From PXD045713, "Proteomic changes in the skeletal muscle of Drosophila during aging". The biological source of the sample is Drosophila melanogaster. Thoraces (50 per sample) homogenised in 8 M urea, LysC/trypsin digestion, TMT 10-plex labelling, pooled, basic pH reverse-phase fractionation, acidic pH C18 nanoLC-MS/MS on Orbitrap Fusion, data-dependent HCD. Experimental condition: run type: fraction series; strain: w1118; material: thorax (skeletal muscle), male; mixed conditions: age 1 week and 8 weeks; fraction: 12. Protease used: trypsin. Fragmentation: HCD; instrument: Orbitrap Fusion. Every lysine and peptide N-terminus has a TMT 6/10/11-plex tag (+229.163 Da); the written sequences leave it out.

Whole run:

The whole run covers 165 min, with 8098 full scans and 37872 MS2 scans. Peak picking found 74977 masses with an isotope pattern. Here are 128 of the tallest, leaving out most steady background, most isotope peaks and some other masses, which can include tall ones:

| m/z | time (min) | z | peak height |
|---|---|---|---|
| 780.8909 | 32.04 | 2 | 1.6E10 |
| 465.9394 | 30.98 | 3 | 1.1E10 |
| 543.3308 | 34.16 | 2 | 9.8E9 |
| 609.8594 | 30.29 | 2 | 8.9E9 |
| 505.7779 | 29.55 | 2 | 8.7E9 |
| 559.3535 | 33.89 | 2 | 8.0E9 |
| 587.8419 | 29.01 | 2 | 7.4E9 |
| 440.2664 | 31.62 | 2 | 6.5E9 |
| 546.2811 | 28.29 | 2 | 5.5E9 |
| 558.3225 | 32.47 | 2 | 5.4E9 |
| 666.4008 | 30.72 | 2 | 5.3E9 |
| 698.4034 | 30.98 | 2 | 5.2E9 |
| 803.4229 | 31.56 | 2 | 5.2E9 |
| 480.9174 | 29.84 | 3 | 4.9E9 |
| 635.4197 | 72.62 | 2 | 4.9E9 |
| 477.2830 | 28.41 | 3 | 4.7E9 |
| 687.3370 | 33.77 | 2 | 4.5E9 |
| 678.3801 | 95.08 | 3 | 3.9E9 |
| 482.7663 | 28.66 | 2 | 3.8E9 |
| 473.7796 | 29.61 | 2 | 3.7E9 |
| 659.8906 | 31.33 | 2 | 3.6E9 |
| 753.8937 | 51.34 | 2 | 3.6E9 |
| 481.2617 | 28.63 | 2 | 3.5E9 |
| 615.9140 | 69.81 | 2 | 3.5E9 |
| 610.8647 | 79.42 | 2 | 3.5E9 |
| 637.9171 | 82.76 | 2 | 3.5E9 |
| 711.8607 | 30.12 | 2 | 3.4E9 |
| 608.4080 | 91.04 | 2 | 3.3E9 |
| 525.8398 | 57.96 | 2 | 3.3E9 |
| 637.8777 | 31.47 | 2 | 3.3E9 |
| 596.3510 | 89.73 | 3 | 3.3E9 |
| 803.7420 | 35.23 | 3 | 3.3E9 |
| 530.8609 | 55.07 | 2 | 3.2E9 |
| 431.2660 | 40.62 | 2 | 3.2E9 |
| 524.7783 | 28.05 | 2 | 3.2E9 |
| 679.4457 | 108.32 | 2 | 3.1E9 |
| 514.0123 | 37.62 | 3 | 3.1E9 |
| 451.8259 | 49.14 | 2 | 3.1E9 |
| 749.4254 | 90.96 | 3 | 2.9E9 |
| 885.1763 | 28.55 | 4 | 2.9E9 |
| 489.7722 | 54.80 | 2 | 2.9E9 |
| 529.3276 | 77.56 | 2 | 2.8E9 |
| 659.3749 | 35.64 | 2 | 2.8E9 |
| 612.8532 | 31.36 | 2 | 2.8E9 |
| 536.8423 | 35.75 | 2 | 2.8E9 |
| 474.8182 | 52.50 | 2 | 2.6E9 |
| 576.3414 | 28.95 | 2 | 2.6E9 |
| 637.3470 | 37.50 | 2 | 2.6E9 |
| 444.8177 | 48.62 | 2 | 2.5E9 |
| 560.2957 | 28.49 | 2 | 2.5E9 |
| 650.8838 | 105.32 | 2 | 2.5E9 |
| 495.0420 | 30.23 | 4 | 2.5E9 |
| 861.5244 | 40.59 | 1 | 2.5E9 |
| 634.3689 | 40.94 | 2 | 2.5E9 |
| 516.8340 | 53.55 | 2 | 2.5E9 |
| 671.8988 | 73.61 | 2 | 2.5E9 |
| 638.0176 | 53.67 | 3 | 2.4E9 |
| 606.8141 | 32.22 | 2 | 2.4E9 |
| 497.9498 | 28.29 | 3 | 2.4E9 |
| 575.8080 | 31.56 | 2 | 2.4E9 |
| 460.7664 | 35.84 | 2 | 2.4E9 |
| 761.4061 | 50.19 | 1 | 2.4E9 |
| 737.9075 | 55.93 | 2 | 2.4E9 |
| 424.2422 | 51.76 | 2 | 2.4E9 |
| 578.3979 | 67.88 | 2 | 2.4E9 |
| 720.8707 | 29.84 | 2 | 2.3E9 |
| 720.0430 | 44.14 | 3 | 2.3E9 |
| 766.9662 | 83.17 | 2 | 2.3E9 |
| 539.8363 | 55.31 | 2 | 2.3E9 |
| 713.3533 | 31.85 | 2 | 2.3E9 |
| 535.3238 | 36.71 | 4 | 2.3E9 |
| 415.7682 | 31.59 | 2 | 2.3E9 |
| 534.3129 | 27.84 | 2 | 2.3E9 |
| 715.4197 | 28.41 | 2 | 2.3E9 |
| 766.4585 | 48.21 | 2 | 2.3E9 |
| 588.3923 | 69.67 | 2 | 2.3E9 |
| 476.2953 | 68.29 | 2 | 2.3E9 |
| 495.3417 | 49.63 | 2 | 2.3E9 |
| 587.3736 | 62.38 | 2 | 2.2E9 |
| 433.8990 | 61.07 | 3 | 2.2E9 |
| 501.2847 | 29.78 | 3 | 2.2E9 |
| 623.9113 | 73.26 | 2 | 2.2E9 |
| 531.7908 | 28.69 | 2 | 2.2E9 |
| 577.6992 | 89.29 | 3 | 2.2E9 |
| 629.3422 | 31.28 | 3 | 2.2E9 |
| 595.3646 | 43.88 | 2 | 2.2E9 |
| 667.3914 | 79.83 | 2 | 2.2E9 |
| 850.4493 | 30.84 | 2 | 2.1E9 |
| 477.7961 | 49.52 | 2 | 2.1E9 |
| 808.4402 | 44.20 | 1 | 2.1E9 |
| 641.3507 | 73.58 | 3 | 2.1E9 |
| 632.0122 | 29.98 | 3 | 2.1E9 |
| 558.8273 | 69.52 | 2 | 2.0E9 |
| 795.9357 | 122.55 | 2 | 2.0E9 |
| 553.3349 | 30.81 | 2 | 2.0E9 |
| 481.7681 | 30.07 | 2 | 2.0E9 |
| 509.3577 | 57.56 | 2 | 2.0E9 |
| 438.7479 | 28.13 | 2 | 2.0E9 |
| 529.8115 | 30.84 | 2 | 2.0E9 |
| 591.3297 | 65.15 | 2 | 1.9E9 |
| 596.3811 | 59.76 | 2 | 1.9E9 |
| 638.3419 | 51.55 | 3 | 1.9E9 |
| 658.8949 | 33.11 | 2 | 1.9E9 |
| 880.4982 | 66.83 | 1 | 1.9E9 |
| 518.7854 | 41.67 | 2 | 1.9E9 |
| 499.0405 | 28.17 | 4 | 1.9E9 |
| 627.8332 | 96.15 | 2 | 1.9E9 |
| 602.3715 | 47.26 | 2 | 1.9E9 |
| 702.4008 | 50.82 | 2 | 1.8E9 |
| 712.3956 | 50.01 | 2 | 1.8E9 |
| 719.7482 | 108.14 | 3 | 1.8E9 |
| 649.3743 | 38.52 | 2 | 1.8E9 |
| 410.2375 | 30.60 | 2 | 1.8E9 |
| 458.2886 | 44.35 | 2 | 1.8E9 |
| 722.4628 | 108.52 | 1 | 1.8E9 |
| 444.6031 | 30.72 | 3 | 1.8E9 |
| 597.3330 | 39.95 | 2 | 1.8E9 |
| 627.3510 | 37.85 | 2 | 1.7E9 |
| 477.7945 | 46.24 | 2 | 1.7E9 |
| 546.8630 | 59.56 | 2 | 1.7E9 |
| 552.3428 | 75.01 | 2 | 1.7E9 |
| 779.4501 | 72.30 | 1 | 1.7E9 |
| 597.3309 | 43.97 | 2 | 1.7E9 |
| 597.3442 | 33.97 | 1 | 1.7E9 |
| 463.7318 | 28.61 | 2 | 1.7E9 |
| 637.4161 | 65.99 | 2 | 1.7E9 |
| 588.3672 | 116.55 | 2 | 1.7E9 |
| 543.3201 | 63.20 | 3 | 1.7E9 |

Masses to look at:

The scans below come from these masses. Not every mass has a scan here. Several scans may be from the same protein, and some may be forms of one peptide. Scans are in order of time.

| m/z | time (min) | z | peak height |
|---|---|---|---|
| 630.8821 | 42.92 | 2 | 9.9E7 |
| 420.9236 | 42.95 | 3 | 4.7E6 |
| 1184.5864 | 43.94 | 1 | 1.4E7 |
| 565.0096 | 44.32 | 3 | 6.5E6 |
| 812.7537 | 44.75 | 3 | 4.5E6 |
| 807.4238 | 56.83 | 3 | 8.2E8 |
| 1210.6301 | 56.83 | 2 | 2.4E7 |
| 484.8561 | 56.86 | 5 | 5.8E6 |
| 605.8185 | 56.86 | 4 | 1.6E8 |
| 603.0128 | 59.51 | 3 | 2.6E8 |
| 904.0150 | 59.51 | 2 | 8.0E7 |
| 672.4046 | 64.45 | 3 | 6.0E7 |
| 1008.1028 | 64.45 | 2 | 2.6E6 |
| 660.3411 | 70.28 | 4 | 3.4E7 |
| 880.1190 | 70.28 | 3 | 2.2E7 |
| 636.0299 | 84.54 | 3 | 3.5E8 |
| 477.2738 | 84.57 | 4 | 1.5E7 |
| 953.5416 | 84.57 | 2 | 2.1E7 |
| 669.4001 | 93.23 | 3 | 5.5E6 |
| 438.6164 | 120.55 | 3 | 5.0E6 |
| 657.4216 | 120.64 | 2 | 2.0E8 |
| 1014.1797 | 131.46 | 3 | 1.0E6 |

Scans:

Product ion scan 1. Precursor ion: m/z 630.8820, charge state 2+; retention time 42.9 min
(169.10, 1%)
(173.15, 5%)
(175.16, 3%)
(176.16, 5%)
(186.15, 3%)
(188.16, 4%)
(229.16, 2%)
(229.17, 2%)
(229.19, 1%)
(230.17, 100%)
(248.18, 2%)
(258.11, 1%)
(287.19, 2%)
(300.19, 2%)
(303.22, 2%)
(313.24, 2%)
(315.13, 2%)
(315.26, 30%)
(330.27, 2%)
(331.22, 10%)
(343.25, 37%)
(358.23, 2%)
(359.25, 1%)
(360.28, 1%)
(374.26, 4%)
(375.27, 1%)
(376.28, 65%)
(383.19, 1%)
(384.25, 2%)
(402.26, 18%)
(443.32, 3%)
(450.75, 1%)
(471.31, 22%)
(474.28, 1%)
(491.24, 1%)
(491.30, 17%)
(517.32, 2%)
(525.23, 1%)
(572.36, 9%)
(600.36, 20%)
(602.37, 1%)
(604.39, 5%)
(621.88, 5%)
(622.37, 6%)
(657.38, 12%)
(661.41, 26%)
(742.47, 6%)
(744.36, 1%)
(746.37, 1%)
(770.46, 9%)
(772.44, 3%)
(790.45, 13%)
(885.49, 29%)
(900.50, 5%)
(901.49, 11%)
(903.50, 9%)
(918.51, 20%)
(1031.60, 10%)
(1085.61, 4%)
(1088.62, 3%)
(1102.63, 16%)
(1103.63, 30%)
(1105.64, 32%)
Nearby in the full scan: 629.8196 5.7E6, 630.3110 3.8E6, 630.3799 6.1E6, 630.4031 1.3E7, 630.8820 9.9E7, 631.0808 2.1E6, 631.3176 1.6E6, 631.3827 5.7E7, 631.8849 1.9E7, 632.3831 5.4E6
Annotated peaks: y1 = 376.28, y2 = 491.30, y3 = 604.39, y4 = 661.41, y5 = 790.45, y6 = 918.51, b1 = 343.25, b2 = 471.31, b3 = 600.36, b4 = 657.38, b5 = 770.46, b6 = 885.49, y1-NH3 = 359.25, y2-NH3 = 474.28, y5-H2O = 772.44, y6-H2O = 900.50, y6-NH3 = 901.49, y6-H2O++ = 450.75, a1 = 315.26, a2 = 443.32, a3 = 572.36, a5 = 742.47, prec-H2O++ = 621.88, prec-NH3++ = 622.37, internal QE = 258.11, internal QEG = 315.13, cleaved tag = 230.17
Best match: IQEGIDK - 0.99

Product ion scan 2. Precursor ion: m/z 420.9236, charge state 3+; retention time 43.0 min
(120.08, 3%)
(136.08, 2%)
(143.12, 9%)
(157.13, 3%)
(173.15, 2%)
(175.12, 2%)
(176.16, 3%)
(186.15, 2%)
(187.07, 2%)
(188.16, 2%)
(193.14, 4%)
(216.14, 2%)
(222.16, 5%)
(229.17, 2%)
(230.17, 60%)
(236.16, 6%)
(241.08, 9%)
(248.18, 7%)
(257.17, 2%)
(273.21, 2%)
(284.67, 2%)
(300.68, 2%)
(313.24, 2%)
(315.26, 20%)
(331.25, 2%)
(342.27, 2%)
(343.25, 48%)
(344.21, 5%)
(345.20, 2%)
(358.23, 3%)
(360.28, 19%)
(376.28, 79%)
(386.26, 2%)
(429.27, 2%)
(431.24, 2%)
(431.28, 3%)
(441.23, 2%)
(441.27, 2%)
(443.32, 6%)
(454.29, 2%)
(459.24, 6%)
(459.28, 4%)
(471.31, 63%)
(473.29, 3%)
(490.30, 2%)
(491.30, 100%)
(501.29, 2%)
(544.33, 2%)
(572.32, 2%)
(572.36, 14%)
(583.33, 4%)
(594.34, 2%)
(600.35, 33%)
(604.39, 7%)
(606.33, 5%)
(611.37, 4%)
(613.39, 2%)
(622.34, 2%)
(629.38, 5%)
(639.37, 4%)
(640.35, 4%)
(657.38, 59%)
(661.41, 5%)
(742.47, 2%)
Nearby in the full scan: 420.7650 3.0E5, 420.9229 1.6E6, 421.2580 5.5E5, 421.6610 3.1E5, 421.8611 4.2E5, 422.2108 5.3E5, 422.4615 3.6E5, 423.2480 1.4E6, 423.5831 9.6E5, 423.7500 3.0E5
The same neutral mass as scan 1, at another charge and at about the same time. Recurring here: scan 1's b1, b2, b3, b4, y1, y2, y3 and y4.
Annotated peaks: y1 = 376.28, y2 = 491.30, y3 = 604.39, y4 = 661.41, b1 = 343.25, b2 = 471.31, b3 = 600.35, b4 = 657.38, y2-H2O = 473.29, b2-NH3 = 454.29, b3-NH3 = 583.33, b4-H2O = 639.37, b4-NH3 = 640.35, a1 = 315.26, a2 = 443.32, a3 = 572.36, a4 = 629.38, internal EG = 187.07, cleaved tag = 230.17
Best match: IQEGIDK - 0.99

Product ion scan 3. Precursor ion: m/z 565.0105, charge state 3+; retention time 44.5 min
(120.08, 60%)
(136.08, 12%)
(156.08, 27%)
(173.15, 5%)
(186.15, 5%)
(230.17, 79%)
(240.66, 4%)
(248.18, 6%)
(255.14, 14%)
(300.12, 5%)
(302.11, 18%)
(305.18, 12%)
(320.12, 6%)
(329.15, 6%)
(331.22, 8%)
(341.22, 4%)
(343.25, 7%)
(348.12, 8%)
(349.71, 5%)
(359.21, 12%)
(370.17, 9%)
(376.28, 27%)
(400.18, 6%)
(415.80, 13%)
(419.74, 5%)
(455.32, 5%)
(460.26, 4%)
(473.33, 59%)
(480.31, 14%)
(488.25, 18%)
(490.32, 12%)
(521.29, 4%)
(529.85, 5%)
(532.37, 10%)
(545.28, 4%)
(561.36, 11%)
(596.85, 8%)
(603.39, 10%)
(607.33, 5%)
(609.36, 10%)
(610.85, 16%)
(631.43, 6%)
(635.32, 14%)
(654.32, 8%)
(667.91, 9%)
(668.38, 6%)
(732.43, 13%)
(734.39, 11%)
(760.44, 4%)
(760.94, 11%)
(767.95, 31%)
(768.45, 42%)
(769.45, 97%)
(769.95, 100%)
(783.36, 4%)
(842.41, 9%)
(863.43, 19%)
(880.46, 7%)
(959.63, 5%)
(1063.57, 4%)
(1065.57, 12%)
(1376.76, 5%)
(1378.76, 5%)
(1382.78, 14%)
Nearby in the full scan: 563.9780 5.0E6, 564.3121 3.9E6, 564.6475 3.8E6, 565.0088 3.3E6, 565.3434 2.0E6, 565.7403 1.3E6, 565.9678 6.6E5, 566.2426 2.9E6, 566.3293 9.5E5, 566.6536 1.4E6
Annotated peaks: y1 = 376.28, y2 = 473.33, y3++ = 415.80, y4 = 959.63, y4++ = 480.31, y5++ = 529.85, y6++ = 603.39, y7++ = 667.91, b1 = 359.21, b2 = 488.25, b3 = 635.32, b4 = 734.39, b5 = 863.43, b6++ = 610.85, y2-H2O = 455.32, a1 = 331.22, a2 = 460.26, a3 = 607.33, imm F = 120.08, cleaved tag = 230.17
Best match: EEFVEKPK - 0.99

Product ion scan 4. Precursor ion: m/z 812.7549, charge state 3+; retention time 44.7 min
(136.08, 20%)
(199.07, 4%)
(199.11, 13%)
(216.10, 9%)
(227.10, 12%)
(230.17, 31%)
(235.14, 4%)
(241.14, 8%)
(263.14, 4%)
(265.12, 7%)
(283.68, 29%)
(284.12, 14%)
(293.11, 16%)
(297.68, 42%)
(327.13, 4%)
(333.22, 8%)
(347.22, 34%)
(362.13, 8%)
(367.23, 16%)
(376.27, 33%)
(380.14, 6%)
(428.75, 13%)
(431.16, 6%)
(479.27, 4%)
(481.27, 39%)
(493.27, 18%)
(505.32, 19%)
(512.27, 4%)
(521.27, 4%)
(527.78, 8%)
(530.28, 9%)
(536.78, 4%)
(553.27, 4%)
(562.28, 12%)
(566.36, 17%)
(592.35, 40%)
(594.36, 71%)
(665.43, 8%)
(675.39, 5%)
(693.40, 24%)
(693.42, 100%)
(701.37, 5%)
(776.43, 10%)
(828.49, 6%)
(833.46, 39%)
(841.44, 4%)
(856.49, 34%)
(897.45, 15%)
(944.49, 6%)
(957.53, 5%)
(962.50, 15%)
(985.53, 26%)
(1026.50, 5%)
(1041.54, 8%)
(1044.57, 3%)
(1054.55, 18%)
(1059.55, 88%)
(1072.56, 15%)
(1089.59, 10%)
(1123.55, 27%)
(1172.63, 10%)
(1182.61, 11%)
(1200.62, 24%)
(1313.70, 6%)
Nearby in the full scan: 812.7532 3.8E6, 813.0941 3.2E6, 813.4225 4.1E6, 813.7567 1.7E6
Annotated peaks: y1 = 376.27, y2 = 505.32, y3 = 592.35, y4 = 693.40, y6 = 897.45, y7 = 1026.50, y8 = 1123.55, y8++ = 562.28, b1 = 367.23, b2 = 481.27, b2++ = 241.14, b3 = 594.36, b3++ = 297.68, b4 = 693.42, b4++ = 347.22, b5 = 856.49, b5++ = 428.75, b6 = 985.53, b6++ = 493.27, b7 = 1072.56, b7++ = 536.78, b8 = 1200.62, b9 = 1313.70, y4-H2O = 675.39, y5-CH4SO = 776.43, y6-CH4SO = 833.46, y7-CH4SO = 962.50, y8-CH4SO = 1059.55, y8-CH4SO++ = 530.28, y8-H2O++ = 553.27, b7-H2O = 1054.55, b7-H2O++ = 527.78, b8-H2O = 1182.61, a3 = 566.36, a4 = 665.43, a5 = 828.49, a6 = 957.53, a7 = 1044.57, a8 = 1172.63, internal PE-CO = 199.11, internal SQ = 216.10, internal PE = 227.10, internal VY-CO = 235.14, internal VY = 263.14, internal YE-CO = 265.12, internal PEG = 284.12, internal YE = 293.11, internal YES-H2O = 362.13, internal YES = 380.14, internal PEGM(ox) = 431.16, imm Y = 136.08, cleaved tag = 230.17
Best match: HNIVYESQLPEGM(ox)TSEK - 0.99

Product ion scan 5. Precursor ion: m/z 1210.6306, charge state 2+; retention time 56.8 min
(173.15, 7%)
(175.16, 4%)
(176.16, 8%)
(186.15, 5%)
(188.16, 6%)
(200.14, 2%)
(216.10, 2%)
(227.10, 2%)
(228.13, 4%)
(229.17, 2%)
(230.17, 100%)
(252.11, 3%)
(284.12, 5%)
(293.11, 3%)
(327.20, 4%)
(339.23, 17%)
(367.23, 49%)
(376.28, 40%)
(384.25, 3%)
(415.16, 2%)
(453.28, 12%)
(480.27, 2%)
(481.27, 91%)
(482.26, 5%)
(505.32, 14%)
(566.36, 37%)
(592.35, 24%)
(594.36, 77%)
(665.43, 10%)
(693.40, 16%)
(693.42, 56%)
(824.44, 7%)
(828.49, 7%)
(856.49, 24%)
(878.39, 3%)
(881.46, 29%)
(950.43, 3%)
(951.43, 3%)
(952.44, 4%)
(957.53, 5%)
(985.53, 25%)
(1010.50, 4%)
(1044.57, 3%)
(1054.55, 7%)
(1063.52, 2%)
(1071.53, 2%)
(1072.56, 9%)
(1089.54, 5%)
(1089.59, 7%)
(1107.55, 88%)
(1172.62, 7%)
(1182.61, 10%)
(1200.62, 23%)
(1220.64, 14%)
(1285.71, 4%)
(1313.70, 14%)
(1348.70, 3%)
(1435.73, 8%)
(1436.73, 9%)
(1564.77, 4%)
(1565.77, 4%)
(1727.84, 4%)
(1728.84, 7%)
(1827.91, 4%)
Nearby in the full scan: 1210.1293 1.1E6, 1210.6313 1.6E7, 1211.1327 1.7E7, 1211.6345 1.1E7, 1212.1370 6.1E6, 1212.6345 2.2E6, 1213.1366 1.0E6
Against scan 4, this peptide measures about 16.00 Da lighter. Recurring here: scan 4's b6, b7, b8, b9, y1, y2, y3 and y4. Shifted by that mass: scan 4's y6 to 881.46, y7 to 1010.50, y8 to 1107.55.
Annotated peaks: y1 = 376.28, y2 = 505.32, y3 = 592.35, y4 = 693.40, y5 = 824.44, y6 = 881.46, y7 = 1010.50, y8 = 1107.55, y9 = 1220.64, y10 = 1348.70, y11 = 1435.73, y12 = 1564.77, b1 = 367.23, b2 = 481.27, b3 = 594.36, b4 = 693.42, b5 = 856.49, b6 = 985.53, b7 = 1072.56, b8 = 1200.62, b9 = 1313.70, y8-H2O = 1089.54, b7-H2O = 1054.55, b8-H2O = 1182.61, a1 = 339.23, a2 = 453.28, a3 = 566.36, a4 = 665.43, a5 = 828.49, a6 = 957.53, a7 = 1044.57, a8 = 1172.62, a9 = 1285.71, internal NI-CO = 200.14, internal SQ = 216.10, internal PE = 227.10, internal NI = 228.13, internal PEG = 284.12, internal YE = 293.11, internal NIV = 327.20, internal PEGM = 415.16, cleaved tag = 230.17, y11 isotope = 1436.73, y12 isotope = 1565.77
Best match: HNIVYESQLPEGMTSEK - 0.99

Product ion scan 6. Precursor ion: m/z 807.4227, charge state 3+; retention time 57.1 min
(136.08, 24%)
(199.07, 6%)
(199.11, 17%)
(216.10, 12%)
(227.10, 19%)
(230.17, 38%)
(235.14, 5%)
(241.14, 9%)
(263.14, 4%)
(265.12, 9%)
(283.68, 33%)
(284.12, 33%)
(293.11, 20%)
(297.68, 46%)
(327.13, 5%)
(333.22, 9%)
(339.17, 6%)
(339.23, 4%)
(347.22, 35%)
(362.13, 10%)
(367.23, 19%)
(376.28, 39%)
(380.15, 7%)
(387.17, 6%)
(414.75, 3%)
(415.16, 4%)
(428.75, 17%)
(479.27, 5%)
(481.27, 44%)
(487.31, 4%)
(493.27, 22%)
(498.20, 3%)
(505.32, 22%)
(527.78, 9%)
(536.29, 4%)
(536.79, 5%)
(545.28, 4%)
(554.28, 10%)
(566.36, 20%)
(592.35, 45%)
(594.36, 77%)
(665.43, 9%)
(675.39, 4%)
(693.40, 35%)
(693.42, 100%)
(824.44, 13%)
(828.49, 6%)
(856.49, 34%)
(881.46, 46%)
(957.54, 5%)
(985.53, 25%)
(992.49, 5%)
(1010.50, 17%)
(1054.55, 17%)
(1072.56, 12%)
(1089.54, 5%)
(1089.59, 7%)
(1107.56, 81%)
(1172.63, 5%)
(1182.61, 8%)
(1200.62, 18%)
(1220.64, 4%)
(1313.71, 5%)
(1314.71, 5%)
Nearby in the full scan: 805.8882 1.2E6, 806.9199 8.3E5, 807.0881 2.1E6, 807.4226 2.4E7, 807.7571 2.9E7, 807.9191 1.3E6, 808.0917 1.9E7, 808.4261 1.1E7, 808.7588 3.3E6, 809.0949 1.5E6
The same neutral mass as scan 5, in a different charge state and at about the same time. The peaks in common include scan 5's y2, y3, y4, y5, y6, y7, y8 and y9.
Annotated peaks: y1 = 376.28, y2 = 505.32, y3 = 592.35, y4 = 693.40, y5 = 824.44, y6 = 881.46, y7 = 1010.50, y8 = 1107.56, y8++ = 554.28, y9 = 1220.64, b1 = 367.23, b2 = 481.27, b2++ = 241.14, b3 = 594.36, b3++ = 297.68, b4 = 693.42, b4++ = 347.22, b5 = 856.49, b5++ = 428.75, b6 = 985.53, b6++ = 493.27, b7 = 1072.56, b7++ = 536.79, b8 = 1200.62, b9 = 1313.71, y2-H2O = 487.31, y4-H2O = 675.39, y7-H2O = 992.49, y8-H2O = 1089.54, y8-H2O++ = 545.28, b7-H2O = 1054.55, b7-H2O++ = 527.78, b8-H2O = 1182.61, a1 = 339.23, a3 = 566.36, a4 = 665.43, a5 = 828.49, a6 = 957.54, a8 = 1172.63, internal PE-CO = 199.11, internal SQ = 216.10, internal PE = 227.10, internal VY-CO = 235.14, internal VY = 263.14, internal YE-CO = 265.12, internal PEG = 284.12, internal YE = 293.11, internal YES-H2O = 362.13, internal YES = 380.15, internal PEGM = 415.16, imm Y = 136.08, cleaved tag = 230.17, b9 isotope = 1314.71
Best match: HNIVYESQLPEGMTSEK - 0.99

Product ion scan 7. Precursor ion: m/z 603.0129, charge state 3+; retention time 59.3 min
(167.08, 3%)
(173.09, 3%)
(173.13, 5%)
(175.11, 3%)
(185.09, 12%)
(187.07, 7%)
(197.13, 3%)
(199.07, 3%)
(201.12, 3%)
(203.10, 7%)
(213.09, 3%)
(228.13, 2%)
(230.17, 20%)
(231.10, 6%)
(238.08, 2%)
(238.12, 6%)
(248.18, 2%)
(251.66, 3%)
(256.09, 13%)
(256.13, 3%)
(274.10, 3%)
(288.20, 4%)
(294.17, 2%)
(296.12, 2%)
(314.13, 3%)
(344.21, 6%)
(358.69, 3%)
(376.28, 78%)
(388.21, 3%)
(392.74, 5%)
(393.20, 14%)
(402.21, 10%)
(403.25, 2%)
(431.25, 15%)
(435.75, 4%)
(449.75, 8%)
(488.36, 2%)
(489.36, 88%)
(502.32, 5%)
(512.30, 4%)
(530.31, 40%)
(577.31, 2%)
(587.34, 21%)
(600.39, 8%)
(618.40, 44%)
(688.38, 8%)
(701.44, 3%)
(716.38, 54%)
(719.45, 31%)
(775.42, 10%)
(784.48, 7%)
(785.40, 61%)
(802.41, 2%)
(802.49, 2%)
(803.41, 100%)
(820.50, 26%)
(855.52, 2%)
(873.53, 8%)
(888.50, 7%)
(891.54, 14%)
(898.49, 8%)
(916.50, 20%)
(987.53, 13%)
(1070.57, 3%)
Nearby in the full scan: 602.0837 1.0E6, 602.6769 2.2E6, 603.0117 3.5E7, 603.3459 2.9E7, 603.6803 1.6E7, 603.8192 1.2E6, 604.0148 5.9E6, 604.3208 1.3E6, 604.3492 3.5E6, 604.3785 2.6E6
Annotated peaks: y1 = 376.28, y2 = 489.36, y3 = 618.40, y4 = 719.45, y5 = 820.50, y6 = 891.54, b1 = 344.21, b2 = 431.25, b3 = 530.31, b4 = 587.34, b5 = 716.38, b6 = 803.41, b7 = 916.50, b8 = 987.53, y3-H2O = 600.39, y4-H2O = 701.44, y5-H2O = 802.49, y6-H2O = 873.53, b3-H2O = 512.30, b6-H2O = 785.40, b7-H2O = 898.49, b9-H2O = 1070.57, a2 = 403.25, a3 = 502.32, a5 = 688.38, a6 = 775.42, a7 = 888.50, internal AT = 173.09, internal SI-CO = 173.13, internal TT-CO = 175.11, internal TT-H2O = 185.09, internal GE = 187.07, internal SI = 201.12, internal TT = 203.10, internal TE-H2O = 213.09, internal TE = 231.10, internal GES-H2O = 256.09, internal GES = 274.10, cleaved tag = 230.17
Best match: NSVGESIATTELK - 0.99

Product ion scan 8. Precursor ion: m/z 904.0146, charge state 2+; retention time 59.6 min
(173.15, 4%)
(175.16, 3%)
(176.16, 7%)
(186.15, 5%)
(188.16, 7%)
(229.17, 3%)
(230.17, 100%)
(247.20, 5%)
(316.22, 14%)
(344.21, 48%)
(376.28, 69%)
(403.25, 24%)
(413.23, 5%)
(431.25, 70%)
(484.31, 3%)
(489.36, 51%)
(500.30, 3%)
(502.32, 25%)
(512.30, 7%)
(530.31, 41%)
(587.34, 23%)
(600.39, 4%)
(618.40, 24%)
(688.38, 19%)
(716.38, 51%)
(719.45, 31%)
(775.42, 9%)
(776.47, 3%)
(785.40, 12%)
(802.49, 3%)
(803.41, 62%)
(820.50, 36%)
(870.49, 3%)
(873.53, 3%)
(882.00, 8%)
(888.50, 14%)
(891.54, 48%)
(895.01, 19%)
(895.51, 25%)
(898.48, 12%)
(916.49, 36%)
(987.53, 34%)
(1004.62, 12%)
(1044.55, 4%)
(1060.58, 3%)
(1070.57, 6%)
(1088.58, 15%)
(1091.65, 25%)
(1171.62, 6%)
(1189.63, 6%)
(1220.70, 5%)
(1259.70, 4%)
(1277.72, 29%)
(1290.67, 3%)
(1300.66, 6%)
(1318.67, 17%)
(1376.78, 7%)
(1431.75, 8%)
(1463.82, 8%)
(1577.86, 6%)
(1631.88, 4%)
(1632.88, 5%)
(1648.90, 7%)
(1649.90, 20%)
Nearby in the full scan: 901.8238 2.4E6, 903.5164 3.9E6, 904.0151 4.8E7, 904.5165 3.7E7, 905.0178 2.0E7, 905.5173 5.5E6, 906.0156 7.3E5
The same neutral mass as scan 7, at another charge and at about the same time. Recurring here: that scan's b7, b8, y1, y2, y3, y4, y5 and y6.
Annotated peaks: y1 = 376.28, y2 = 489.36, y3 = 618.40, y4 = 719.45, y5 = 820.50, y6 = 891.54, y7 = 1004.62, y8 = 1091.65, y9 = 1220.70, y10 = 1277.72, y11 = 1376.78, y12 = 1463.82, b1 = 344.21, b2 = 431.25, b3 = 530.31, b4 = 587.34, b5 = 716.38, b6 = 803.41, b7 = 916.49, b8 = 987.53, b9 = 1088.58, b10 = 1189.63, b11 = 1318.67, b12 = 1431.75, y3-H2O = 600.39, y5-H2O = 802.49, y6-H2O = 873.53, y10-H2O = 1259.70, b2-H2O = 413.23, b3-H2O = 512.30, b6-H2O = 785.40, b7-H2O = 898.48, b9-H2O = 1070.57, b10-H2O = 1171.62, b11-H2O = 1300.66, a1 = 316.22, a2 = 403.25, a3 = 502.32, a5 = 688.38, a6 = 775.42, a7 = 888.50, a9 = 1060.58, a11 = 1290.67, prec-H2O++ = 895.01, prec-NH3++ = 895.51, cleaved tag = 230.17
Best match: NSVGESIATTELK - 0.99

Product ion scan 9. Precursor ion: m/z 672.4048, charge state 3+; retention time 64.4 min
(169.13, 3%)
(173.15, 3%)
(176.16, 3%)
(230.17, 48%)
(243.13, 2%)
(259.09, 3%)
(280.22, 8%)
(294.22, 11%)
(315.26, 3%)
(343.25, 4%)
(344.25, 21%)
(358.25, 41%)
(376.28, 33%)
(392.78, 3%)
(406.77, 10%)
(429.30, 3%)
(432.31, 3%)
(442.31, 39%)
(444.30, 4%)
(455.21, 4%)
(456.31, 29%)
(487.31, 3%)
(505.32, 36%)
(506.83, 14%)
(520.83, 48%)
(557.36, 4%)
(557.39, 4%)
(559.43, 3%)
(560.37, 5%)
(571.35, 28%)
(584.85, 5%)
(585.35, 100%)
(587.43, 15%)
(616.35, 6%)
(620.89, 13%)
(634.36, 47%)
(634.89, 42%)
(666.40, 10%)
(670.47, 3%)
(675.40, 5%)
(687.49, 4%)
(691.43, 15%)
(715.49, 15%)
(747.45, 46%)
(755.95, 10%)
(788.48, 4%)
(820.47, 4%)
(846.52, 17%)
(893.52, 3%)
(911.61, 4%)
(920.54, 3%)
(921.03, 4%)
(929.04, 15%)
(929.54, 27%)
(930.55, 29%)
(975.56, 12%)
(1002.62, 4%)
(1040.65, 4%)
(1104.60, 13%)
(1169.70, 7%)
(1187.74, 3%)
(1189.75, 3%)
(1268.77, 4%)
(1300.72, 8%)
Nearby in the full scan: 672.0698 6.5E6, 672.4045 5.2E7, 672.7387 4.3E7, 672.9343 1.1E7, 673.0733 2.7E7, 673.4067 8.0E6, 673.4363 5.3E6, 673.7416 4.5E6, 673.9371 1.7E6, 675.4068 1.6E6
Annotated peaks: y1 = 376.28, y2 = 505.32, y3 = 634.36, y4 = 747.45, y5 = 846.52, y6 = 975.56, y7 = 1104.60, y9 = 1300.72, b1 = 587.43, b1++ = 294.22, b2 = 715.49, b2++ = 358.25, b3++ = 406.77, b4 = 911.61, b4++ = 456.31, b5 = 1040.65, b5++ = 520.83, b6 = 1169.70, b6++ = 585.35, b7 = 1268.77, b7++ = 634.89, b8++ = 691.43, b9++ = 755.95, b10++ = 820.47, y2-H2O = 487.31, y3-H2O = 616.35, a1 = 559.43, a2 = 687.49, prec-H2O+++ = 666.40, internal LE = 243.13, internal EE = 259.09, internal PVEE = 455.21, cleaved tag = 230.17
Best match: KQPVEEVLEEK - 0.99
Likely also present: ITIIGNQK, 2+, precursor 672.93. Ions: b2 = 444.30, b3 = 557.39, b4 = 670.47, y4 = 675.40, y5 = 788.48, y7 = 1002.62

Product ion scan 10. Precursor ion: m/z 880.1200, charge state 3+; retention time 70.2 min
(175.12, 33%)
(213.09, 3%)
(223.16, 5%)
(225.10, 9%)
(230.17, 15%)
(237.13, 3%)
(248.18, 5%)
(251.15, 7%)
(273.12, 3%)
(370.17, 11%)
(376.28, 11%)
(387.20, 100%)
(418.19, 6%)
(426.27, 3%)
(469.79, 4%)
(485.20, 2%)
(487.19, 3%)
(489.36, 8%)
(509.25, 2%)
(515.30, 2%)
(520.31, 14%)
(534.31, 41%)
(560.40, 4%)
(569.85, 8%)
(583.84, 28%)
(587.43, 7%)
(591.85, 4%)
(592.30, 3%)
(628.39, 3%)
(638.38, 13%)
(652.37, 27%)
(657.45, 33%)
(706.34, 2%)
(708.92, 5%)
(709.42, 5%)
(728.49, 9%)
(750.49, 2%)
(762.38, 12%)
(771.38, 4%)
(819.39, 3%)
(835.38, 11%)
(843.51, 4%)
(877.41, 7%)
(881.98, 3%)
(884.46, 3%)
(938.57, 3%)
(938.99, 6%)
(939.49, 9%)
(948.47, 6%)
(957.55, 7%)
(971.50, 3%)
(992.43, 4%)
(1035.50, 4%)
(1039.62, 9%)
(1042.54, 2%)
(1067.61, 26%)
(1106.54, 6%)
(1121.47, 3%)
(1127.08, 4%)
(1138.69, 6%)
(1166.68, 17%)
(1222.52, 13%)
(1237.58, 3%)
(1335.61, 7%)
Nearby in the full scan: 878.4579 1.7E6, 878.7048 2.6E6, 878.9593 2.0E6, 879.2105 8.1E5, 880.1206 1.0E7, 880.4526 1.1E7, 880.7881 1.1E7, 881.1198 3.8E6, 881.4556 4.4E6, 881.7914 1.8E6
Annotated peaks: y1 = 175.12, y3 = 387.20, y6 = 762.38, y7 = 877.41, y8 = 992.43, y9 = 1121.47, y10 = 1222.52, y11 = 1335.61, b1 = 587.43, b2 = 750.49, b3++ = 426.27, b4 = 938.57, b4++ = 469.79, b5 = 1067.61, b5++ = 534.31, b6 = 1166.68, b6++ = 583.84, b7++ = 652.37, b8++ = 708.92, b12++ = 938.99, y2-NH3 = 273.12, y3-NH3 = 370.17, y4-NH3 = 485.20, a5 = 1039.62, a6 = 1138.69, internal DP = 213.09, internal HL-CO = 223.16, internal VH = 237.13, internal HL = 251.15, cleaved tag = 230.17, b8++ isotope = 709.42, b12++ isotope = 939.49
Best match: KYTSEVHLTEDDLFDPDR - 0.99

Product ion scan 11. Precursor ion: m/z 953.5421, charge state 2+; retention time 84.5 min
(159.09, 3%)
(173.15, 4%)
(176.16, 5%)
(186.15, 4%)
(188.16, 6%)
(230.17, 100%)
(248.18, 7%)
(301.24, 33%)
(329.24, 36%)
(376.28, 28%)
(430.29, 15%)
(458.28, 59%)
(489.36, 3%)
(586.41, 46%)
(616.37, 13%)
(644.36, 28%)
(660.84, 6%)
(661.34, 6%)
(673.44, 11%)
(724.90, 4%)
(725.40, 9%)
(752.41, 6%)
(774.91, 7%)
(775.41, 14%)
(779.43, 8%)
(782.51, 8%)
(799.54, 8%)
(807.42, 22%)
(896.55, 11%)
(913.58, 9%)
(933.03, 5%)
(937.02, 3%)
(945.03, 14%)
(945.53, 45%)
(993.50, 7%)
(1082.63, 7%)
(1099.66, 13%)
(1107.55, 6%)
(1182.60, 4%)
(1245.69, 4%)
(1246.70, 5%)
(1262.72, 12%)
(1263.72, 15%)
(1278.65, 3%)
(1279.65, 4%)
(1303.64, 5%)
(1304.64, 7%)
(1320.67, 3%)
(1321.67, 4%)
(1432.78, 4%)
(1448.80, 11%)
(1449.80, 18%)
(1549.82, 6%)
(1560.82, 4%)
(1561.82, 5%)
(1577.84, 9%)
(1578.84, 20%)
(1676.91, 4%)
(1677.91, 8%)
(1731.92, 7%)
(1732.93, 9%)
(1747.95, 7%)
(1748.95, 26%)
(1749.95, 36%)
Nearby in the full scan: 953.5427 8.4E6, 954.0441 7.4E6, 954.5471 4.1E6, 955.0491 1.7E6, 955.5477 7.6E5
Annotated peaks: y1 = 376.28, y2 = 489.36, y3 = 586.41, y5 = 799.54, y6 = 913.58, y7 = 1099.66, y8 = 1262.72, y9 = 1448.80, y9++ = 724.90, y10 = 1577.84, b1 = 329.24, b2 = 458.28, b3 = 644.36, b4 = 807.42, b5 = 993.50, b6 = 1107.55, b8 = 1320.67, b8++ = 660.84, y5-NH3 = 782.51, y6-NH3 = 896.55, y7-NH3 = 1082.63, y8-NH3 = 1245.69, y10-NH3 = 1560.82, b8-NH3 = 1303.64, a1 = 301.24, a2 = 430.29, a3 = 616.37, a4 = 779.43, prec-NH3++ = 945.03, imm W = 159.09, cleaved tag = 230.17, b8++ isotope = 661.34, y8-NH3 isotope = 1246.70, y8 isotope = 1263.72, b8-NH3 isotope = 1304.64, b8 isotope = 1321.67, y9 isotope = 1449.80, y10-NH3 isotope = 1561.82
Best match: VEWYWNGRPLK - 0.99

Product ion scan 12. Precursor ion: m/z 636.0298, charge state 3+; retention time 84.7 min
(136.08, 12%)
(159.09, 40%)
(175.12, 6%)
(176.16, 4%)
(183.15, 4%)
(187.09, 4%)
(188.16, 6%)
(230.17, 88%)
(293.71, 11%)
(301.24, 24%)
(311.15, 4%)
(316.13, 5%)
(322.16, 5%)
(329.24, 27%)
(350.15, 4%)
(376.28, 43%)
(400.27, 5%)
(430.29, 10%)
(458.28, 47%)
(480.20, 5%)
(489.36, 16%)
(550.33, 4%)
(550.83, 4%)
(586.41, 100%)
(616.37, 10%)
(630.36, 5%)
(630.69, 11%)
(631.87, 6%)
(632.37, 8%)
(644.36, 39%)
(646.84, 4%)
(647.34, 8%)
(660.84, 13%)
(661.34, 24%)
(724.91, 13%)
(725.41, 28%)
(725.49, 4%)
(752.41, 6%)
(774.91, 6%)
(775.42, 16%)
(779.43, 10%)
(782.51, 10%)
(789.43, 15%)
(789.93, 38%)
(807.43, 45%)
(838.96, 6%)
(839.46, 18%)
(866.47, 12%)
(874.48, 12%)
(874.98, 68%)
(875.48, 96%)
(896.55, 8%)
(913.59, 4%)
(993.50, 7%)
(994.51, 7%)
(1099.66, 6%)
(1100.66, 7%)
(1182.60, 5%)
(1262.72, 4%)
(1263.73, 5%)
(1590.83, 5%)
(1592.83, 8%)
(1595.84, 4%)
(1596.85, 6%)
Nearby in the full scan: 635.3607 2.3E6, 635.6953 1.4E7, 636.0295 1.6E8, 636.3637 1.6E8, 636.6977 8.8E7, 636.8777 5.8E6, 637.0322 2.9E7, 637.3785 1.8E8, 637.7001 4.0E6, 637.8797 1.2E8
The same neutral mass as scan 11, at another charge and at about the same time. The peaks in common include scan 11's b8++, y1, y2, y3, y6, y7, y8 and y9++.
Annotated peaks: y1 = 376.28, y2 = 489.36, y3 = 586.41, y3++ = 293.71, y5++ = 400.27, y6 = 913.59, y7 = 1099.66, y7++ = 550.33, y8 = 1262.72, y8++ = 631.87, y9++ = 724.91, y10++ = 789.43, b1 = 329.24, b2 = 458.28, b3 = 644.36, b4 = 807.43, b5 = 993.50, b8++ = 660.84, y4-NH3 = 725.49, y5-NH3 = 782.51, y6-NH3 = 896.55, a1 = 301.24, a2 = 430.29, a3 = 616.37, a4 = 779.43, prec-NH3+++ = 630.36, internal EW = 316.13, internal WY-CO = 322.16, internal WY = 350.15, imm Y = 136.08, imm W = 159.09, cleaved tag = 230.17, y7++ isotope = 550.83, prec-NH3+++ isotope = 630.69, y8++ isotope = 632.37, b5 isotope = 994.51, y7 isotope = 1100.66, y8 isotope = 1263.73
Best match: VEWYWNGRPLK - 0.99

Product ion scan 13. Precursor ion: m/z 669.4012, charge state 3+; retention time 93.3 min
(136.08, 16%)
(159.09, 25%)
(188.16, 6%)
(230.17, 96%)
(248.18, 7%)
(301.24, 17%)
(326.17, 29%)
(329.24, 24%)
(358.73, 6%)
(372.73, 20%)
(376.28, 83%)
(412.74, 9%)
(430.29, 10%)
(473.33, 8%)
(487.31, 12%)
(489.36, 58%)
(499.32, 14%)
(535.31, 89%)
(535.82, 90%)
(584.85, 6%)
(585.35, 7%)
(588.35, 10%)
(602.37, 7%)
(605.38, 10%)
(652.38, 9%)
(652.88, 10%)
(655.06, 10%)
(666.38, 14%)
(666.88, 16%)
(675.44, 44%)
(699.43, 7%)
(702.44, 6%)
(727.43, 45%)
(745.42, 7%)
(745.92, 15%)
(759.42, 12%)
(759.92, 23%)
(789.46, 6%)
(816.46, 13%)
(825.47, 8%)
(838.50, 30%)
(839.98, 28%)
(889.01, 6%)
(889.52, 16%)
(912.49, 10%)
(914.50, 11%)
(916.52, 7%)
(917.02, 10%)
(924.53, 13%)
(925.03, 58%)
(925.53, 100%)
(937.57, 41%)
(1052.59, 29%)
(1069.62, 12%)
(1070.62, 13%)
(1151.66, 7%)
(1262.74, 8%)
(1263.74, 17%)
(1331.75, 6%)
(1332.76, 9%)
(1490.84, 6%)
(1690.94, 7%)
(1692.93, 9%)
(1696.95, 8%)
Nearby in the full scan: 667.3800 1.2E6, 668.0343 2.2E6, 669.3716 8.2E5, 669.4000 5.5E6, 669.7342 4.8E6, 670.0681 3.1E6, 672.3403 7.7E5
Annotated peaks: y1 = 376.28, y2 = 489.36, y3 = 675.44, y4 = 838.50, y5 = 937.57, y6 = 1052.59, y8 = 1262.74, b1 = 329.24, b2 = 430.29, b3 = 487.31, b4 = 588.35, b5++ = 372.73, b8 = 1069.62, b8++ = 535.31, b9++ = 584.85, b10 = 1331.75, b10++ = 666.38, b11++ = 759.42, b5-NH3 = 727.43, b6-NH3++ = 412.74, b9-NH3 = 1151.66, a1 = 301.24, internal PLD = 326.17, imm Y = 136.08, imm W = 159.09, cleaved tag = 230.17, b8++ isotope = 535.82, b9++ isotope = 585.35, b10++ isotope = 666.88, b8 isotope = 1070.62, b10 isotope = 1332.76
Best match: VTGTRPLDVYWLK - 0.99

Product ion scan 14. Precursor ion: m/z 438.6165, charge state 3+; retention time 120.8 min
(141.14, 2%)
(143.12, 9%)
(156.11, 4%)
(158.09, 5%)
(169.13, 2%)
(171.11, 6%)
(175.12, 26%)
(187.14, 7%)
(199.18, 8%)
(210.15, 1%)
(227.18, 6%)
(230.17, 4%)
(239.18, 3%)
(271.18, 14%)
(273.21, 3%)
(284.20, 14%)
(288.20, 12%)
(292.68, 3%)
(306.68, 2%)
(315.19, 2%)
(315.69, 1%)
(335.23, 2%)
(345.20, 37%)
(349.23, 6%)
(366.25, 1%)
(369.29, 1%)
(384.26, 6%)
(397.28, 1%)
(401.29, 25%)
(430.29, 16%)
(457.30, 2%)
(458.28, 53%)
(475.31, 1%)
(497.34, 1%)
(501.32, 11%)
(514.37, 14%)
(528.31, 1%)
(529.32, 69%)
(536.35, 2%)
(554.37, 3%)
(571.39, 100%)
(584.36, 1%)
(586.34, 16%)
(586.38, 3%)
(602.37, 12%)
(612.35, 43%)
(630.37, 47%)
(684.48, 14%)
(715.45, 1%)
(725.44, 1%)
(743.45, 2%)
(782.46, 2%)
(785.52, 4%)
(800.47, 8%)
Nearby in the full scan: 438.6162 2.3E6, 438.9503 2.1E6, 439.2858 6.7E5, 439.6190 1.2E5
Annotated peaks: y1 = 175.12, y2 = 288.20, y3 = 401.29, y4 = 514.37, y5 = 571.39, y6 = 684.48, y7 = 785.52, b1 = 345.20, b2 = 458.28, b3 = 529.32, b4 = 630.37, b5 = 743.45, b6 = 800.47, y1-NH3 = 158.09, y2-NH3 = 271.18, y3-NH3 = 384.26, y4-NH3 = 497.34, y5-NH3 = 554.37, b4-H2O = 612.35, b5-H2O = 725.44, b6-H2O = 782.46, a2 = 430.29, a3 = 501.32, a4 = 602.37, a5 = 715.45, internal IG-CO = 143.12, internal IG = 171.11, internal LL-CO = 199.18, internal LL = 227.18, internal IGL = 284.20, internal IGLL = 397.28, cleaved tag = 230.17
Best match: DLATIGLLLR - 0.99

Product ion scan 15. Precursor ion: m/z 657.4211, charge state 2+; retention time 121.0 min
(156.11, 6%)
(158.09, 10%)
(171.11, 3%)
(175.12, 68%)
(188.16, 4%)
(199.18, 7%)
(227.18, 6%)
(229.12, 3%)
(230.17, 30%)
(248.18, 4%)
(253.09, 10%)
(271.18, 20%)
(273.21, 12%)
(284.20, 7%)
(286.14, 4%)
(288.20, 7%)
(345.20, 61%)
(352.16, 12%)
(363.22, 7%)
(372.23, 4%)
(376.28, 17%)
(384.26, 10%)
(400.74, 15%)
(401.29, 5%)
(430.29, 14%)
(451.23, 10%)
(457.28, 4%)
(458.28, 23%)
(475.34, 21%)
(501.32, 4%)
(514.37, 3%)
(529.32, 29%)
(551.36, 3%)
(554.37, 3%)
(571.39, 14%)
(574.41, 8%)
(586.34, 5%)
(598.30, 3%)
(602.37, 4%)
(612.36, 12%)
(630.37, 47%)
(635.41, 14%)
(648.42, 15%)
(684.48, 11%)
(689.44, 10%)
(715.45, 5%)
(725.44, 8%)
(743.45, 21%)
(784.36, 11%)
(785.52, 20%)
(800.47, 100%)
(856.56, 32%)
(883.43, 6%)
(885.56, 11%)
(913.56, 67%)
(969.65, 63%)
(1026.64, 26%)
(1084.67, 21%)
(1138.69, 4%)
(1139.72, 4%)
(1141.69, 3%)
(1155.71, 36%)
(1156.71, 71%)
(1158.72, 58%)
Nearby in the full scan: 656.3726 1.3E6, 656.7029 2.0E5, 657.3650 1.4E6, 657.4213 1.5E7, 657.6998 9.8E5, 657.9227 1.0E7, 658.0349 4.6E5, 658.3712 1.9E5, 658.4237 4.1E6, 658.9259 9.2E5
The same neutral mass as scan 14, in a different charge state and at about the same time. The peaks in common include that scan's b6, y1, y2, y3, y4, y5, y6 and y7.
Annotated peaks: y1 = 175.12, y2 = 288.20, y3 = 401.29, y4 = 514.37, y5 = 571.39, y6 = 684.48, y7 = 785.52, y8 = 856.56, y9 = 969.65, b1 = 345.20, b2 = 458.28, b3 = 529.32, b4 = 630.37, b5 = 743.45, b6 = 800.47, b7 = 913.56, b8 = 1026.64, b9 = 1139.72, y1-NH3 = 158.09, y2-NH3 = 271.18, y3-NH3 = 384.26, y5-NH3 = 554.37, b4-H2O = 612.36, b5-H2O = 725.44, a2 = 430.29, a3 = 501.32, a4 = 602.37, a5 = 715.45, a7 = 885.56, prec-H2O++ = 648.42, internal IG = 171.11, internal LL-CO = 199.18, internal LL = 227.18, internal IGL = 284.20, cleaved tag = 230.17
Best match: DLATIGLLLR - 0.99

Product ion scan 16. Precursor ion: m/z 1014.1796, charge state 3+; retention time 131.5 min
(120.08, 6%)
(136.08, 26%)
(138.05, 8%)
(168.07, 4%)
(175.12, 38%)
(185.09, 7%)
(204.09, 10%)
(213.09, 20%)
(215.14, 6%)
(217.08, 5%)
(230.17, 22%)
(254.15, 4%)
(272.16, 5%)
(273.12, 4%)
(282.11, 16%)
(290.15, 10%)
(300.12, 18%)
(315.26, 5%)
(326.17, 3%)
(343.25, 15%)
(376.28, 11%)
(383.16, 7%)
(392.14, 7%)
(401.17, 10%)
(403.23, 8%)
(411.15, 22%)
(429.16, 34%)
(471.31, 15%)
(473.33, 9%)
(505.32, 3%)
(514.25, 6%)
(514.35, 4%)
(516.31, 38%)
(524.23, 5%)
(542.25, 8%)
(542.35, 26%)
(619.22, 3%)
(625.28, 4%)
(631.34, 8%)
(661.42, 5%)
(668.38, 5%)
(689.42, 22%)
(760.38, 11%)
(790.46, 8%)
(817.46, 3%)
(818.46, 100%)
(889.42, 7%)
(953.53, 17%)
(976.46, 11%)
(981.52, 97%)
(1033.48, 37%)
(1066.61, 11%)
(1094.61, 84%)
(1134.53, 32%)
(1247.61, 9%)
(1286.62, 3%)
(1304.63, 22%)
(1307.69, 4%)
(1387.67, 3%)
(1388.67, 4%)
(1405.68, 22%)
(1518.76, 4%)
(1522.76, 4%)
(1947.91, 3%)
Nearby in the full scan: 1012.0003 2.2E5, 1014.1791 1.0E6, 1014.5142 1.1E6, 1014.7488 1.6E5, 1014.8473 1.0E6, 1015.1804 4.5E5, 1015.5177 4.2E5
Annotated peaks: y1 = 175.12, y2 = 290.15, y3 = 403.23, y4 = 516.31, y5 = 631.34, y6 = 760.38, y7 = 889.42, y8 = 976.46, y9 = 1033.48, y10 = 1134.53, y11 = 1247.61, y12 = 1304.63, y13 = 1405.68, y14 = 1518.76, b1 = 343.25, b2 = 471.31, b3 = 542.35, b4 = 689.42, b5 = 818.46, b6 = 981.52, b7 = 1094.61, b11 = 1522.76, y2-NH3 = 273.12, y12-H2O = 1286.62, y13-H2O = 1387.67, a1 = 315.26, a3 = 514.35, a4 = 661.42, a5 = 790.46, a6 = 953.53, a7 = 1066.61, internal PD-CO = 185.09, internal PD = 213.09, internal IT = 215.14, internal SE = 217.08, internal ITG-H2O = 254.15, internal ITG = 272.16, internal PDS-H2O = 282.11, internal PDS = 300.12, internal IPD = 326.17, internal PDSE = 429.16, internal PDSEI = 542.25, imm F = 120.08, imm Y = 136.08, cleaved tag = 230.17, y13-H2O isotope = 1388.67
Best match: IQAFEYIPDSEITGLTGSEEDLLDR - 0.99

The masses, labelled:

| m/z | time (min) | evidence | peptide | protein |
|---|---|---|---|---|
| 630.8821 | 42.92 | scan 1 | IQEGIDK | sls |
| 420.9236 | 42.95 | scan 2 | IQEGIDK | sls |
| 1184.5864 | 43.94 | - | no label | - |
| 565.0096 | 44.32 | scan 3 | EEFVEKPK | sls |
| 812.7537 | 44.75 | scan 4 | HNIVYESQLPEGM(ox)TSEK | sls |
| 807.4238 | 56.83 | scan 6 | HNIVYESQLPEGMTSEK | sls |
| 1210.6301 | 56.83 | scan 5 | HNIVYESQLPEGMTSEK | sls |
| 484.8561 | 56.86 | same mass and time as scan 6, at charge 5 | HNIVYESQLPEGMTSEK | sls |
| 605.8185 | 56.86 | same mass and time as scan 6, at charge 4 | HNIVYESQLPEGMTSEK | sls |
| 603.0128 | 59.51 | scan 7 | NSVGESIATTELK | sls |
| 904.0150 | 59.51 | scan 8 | NSVGESIATTELK | sls |
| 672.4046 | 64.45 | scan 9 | KQPVEEVLEEK | sls |
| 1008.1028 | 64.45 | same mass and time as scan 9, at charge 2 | KQPVEEVLEEK | sls |
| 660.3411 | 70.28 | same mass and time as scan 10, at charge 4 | KYTSEVHLTEDDLFDPDR | sls |
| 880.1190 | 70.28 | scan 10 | KYTSEVHLTEDDLFDPDR | sls |
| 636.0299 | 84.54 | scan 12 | VEWYWNGRPLK | sls |
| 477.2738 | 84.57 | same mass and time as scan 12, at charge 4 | VEWYWNGRPLK | sls |
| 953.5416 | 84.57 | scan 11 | VEWYWNGRPLK | sls |
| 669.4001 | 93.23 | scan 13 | VTGTRPLDVYWLK | sls |
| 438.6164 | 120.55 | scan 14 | DLATIGLLLR | sls |
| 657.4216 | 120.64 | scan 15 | DLATIGLLLR | sls |
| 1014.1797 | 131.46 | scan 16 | IQAFEYIPDSEITGLTGSEEDLLDR | sls |

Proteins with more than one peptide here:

- Scans 1, 2, 3, 4, 5, 6, 7, 8, 9, 10, 11, 12, 13, 14, 15 and 16: 10 peptides of Titin (sls, Q9I7U4). These scans cover residues 3435-3445, 3772-3788, 3933-3950, 4167-4179, 4520-4532, 5304-5311, 6222-6232, 6488-6494, 7033-7057 and 7463-7472 of its 18141 residues.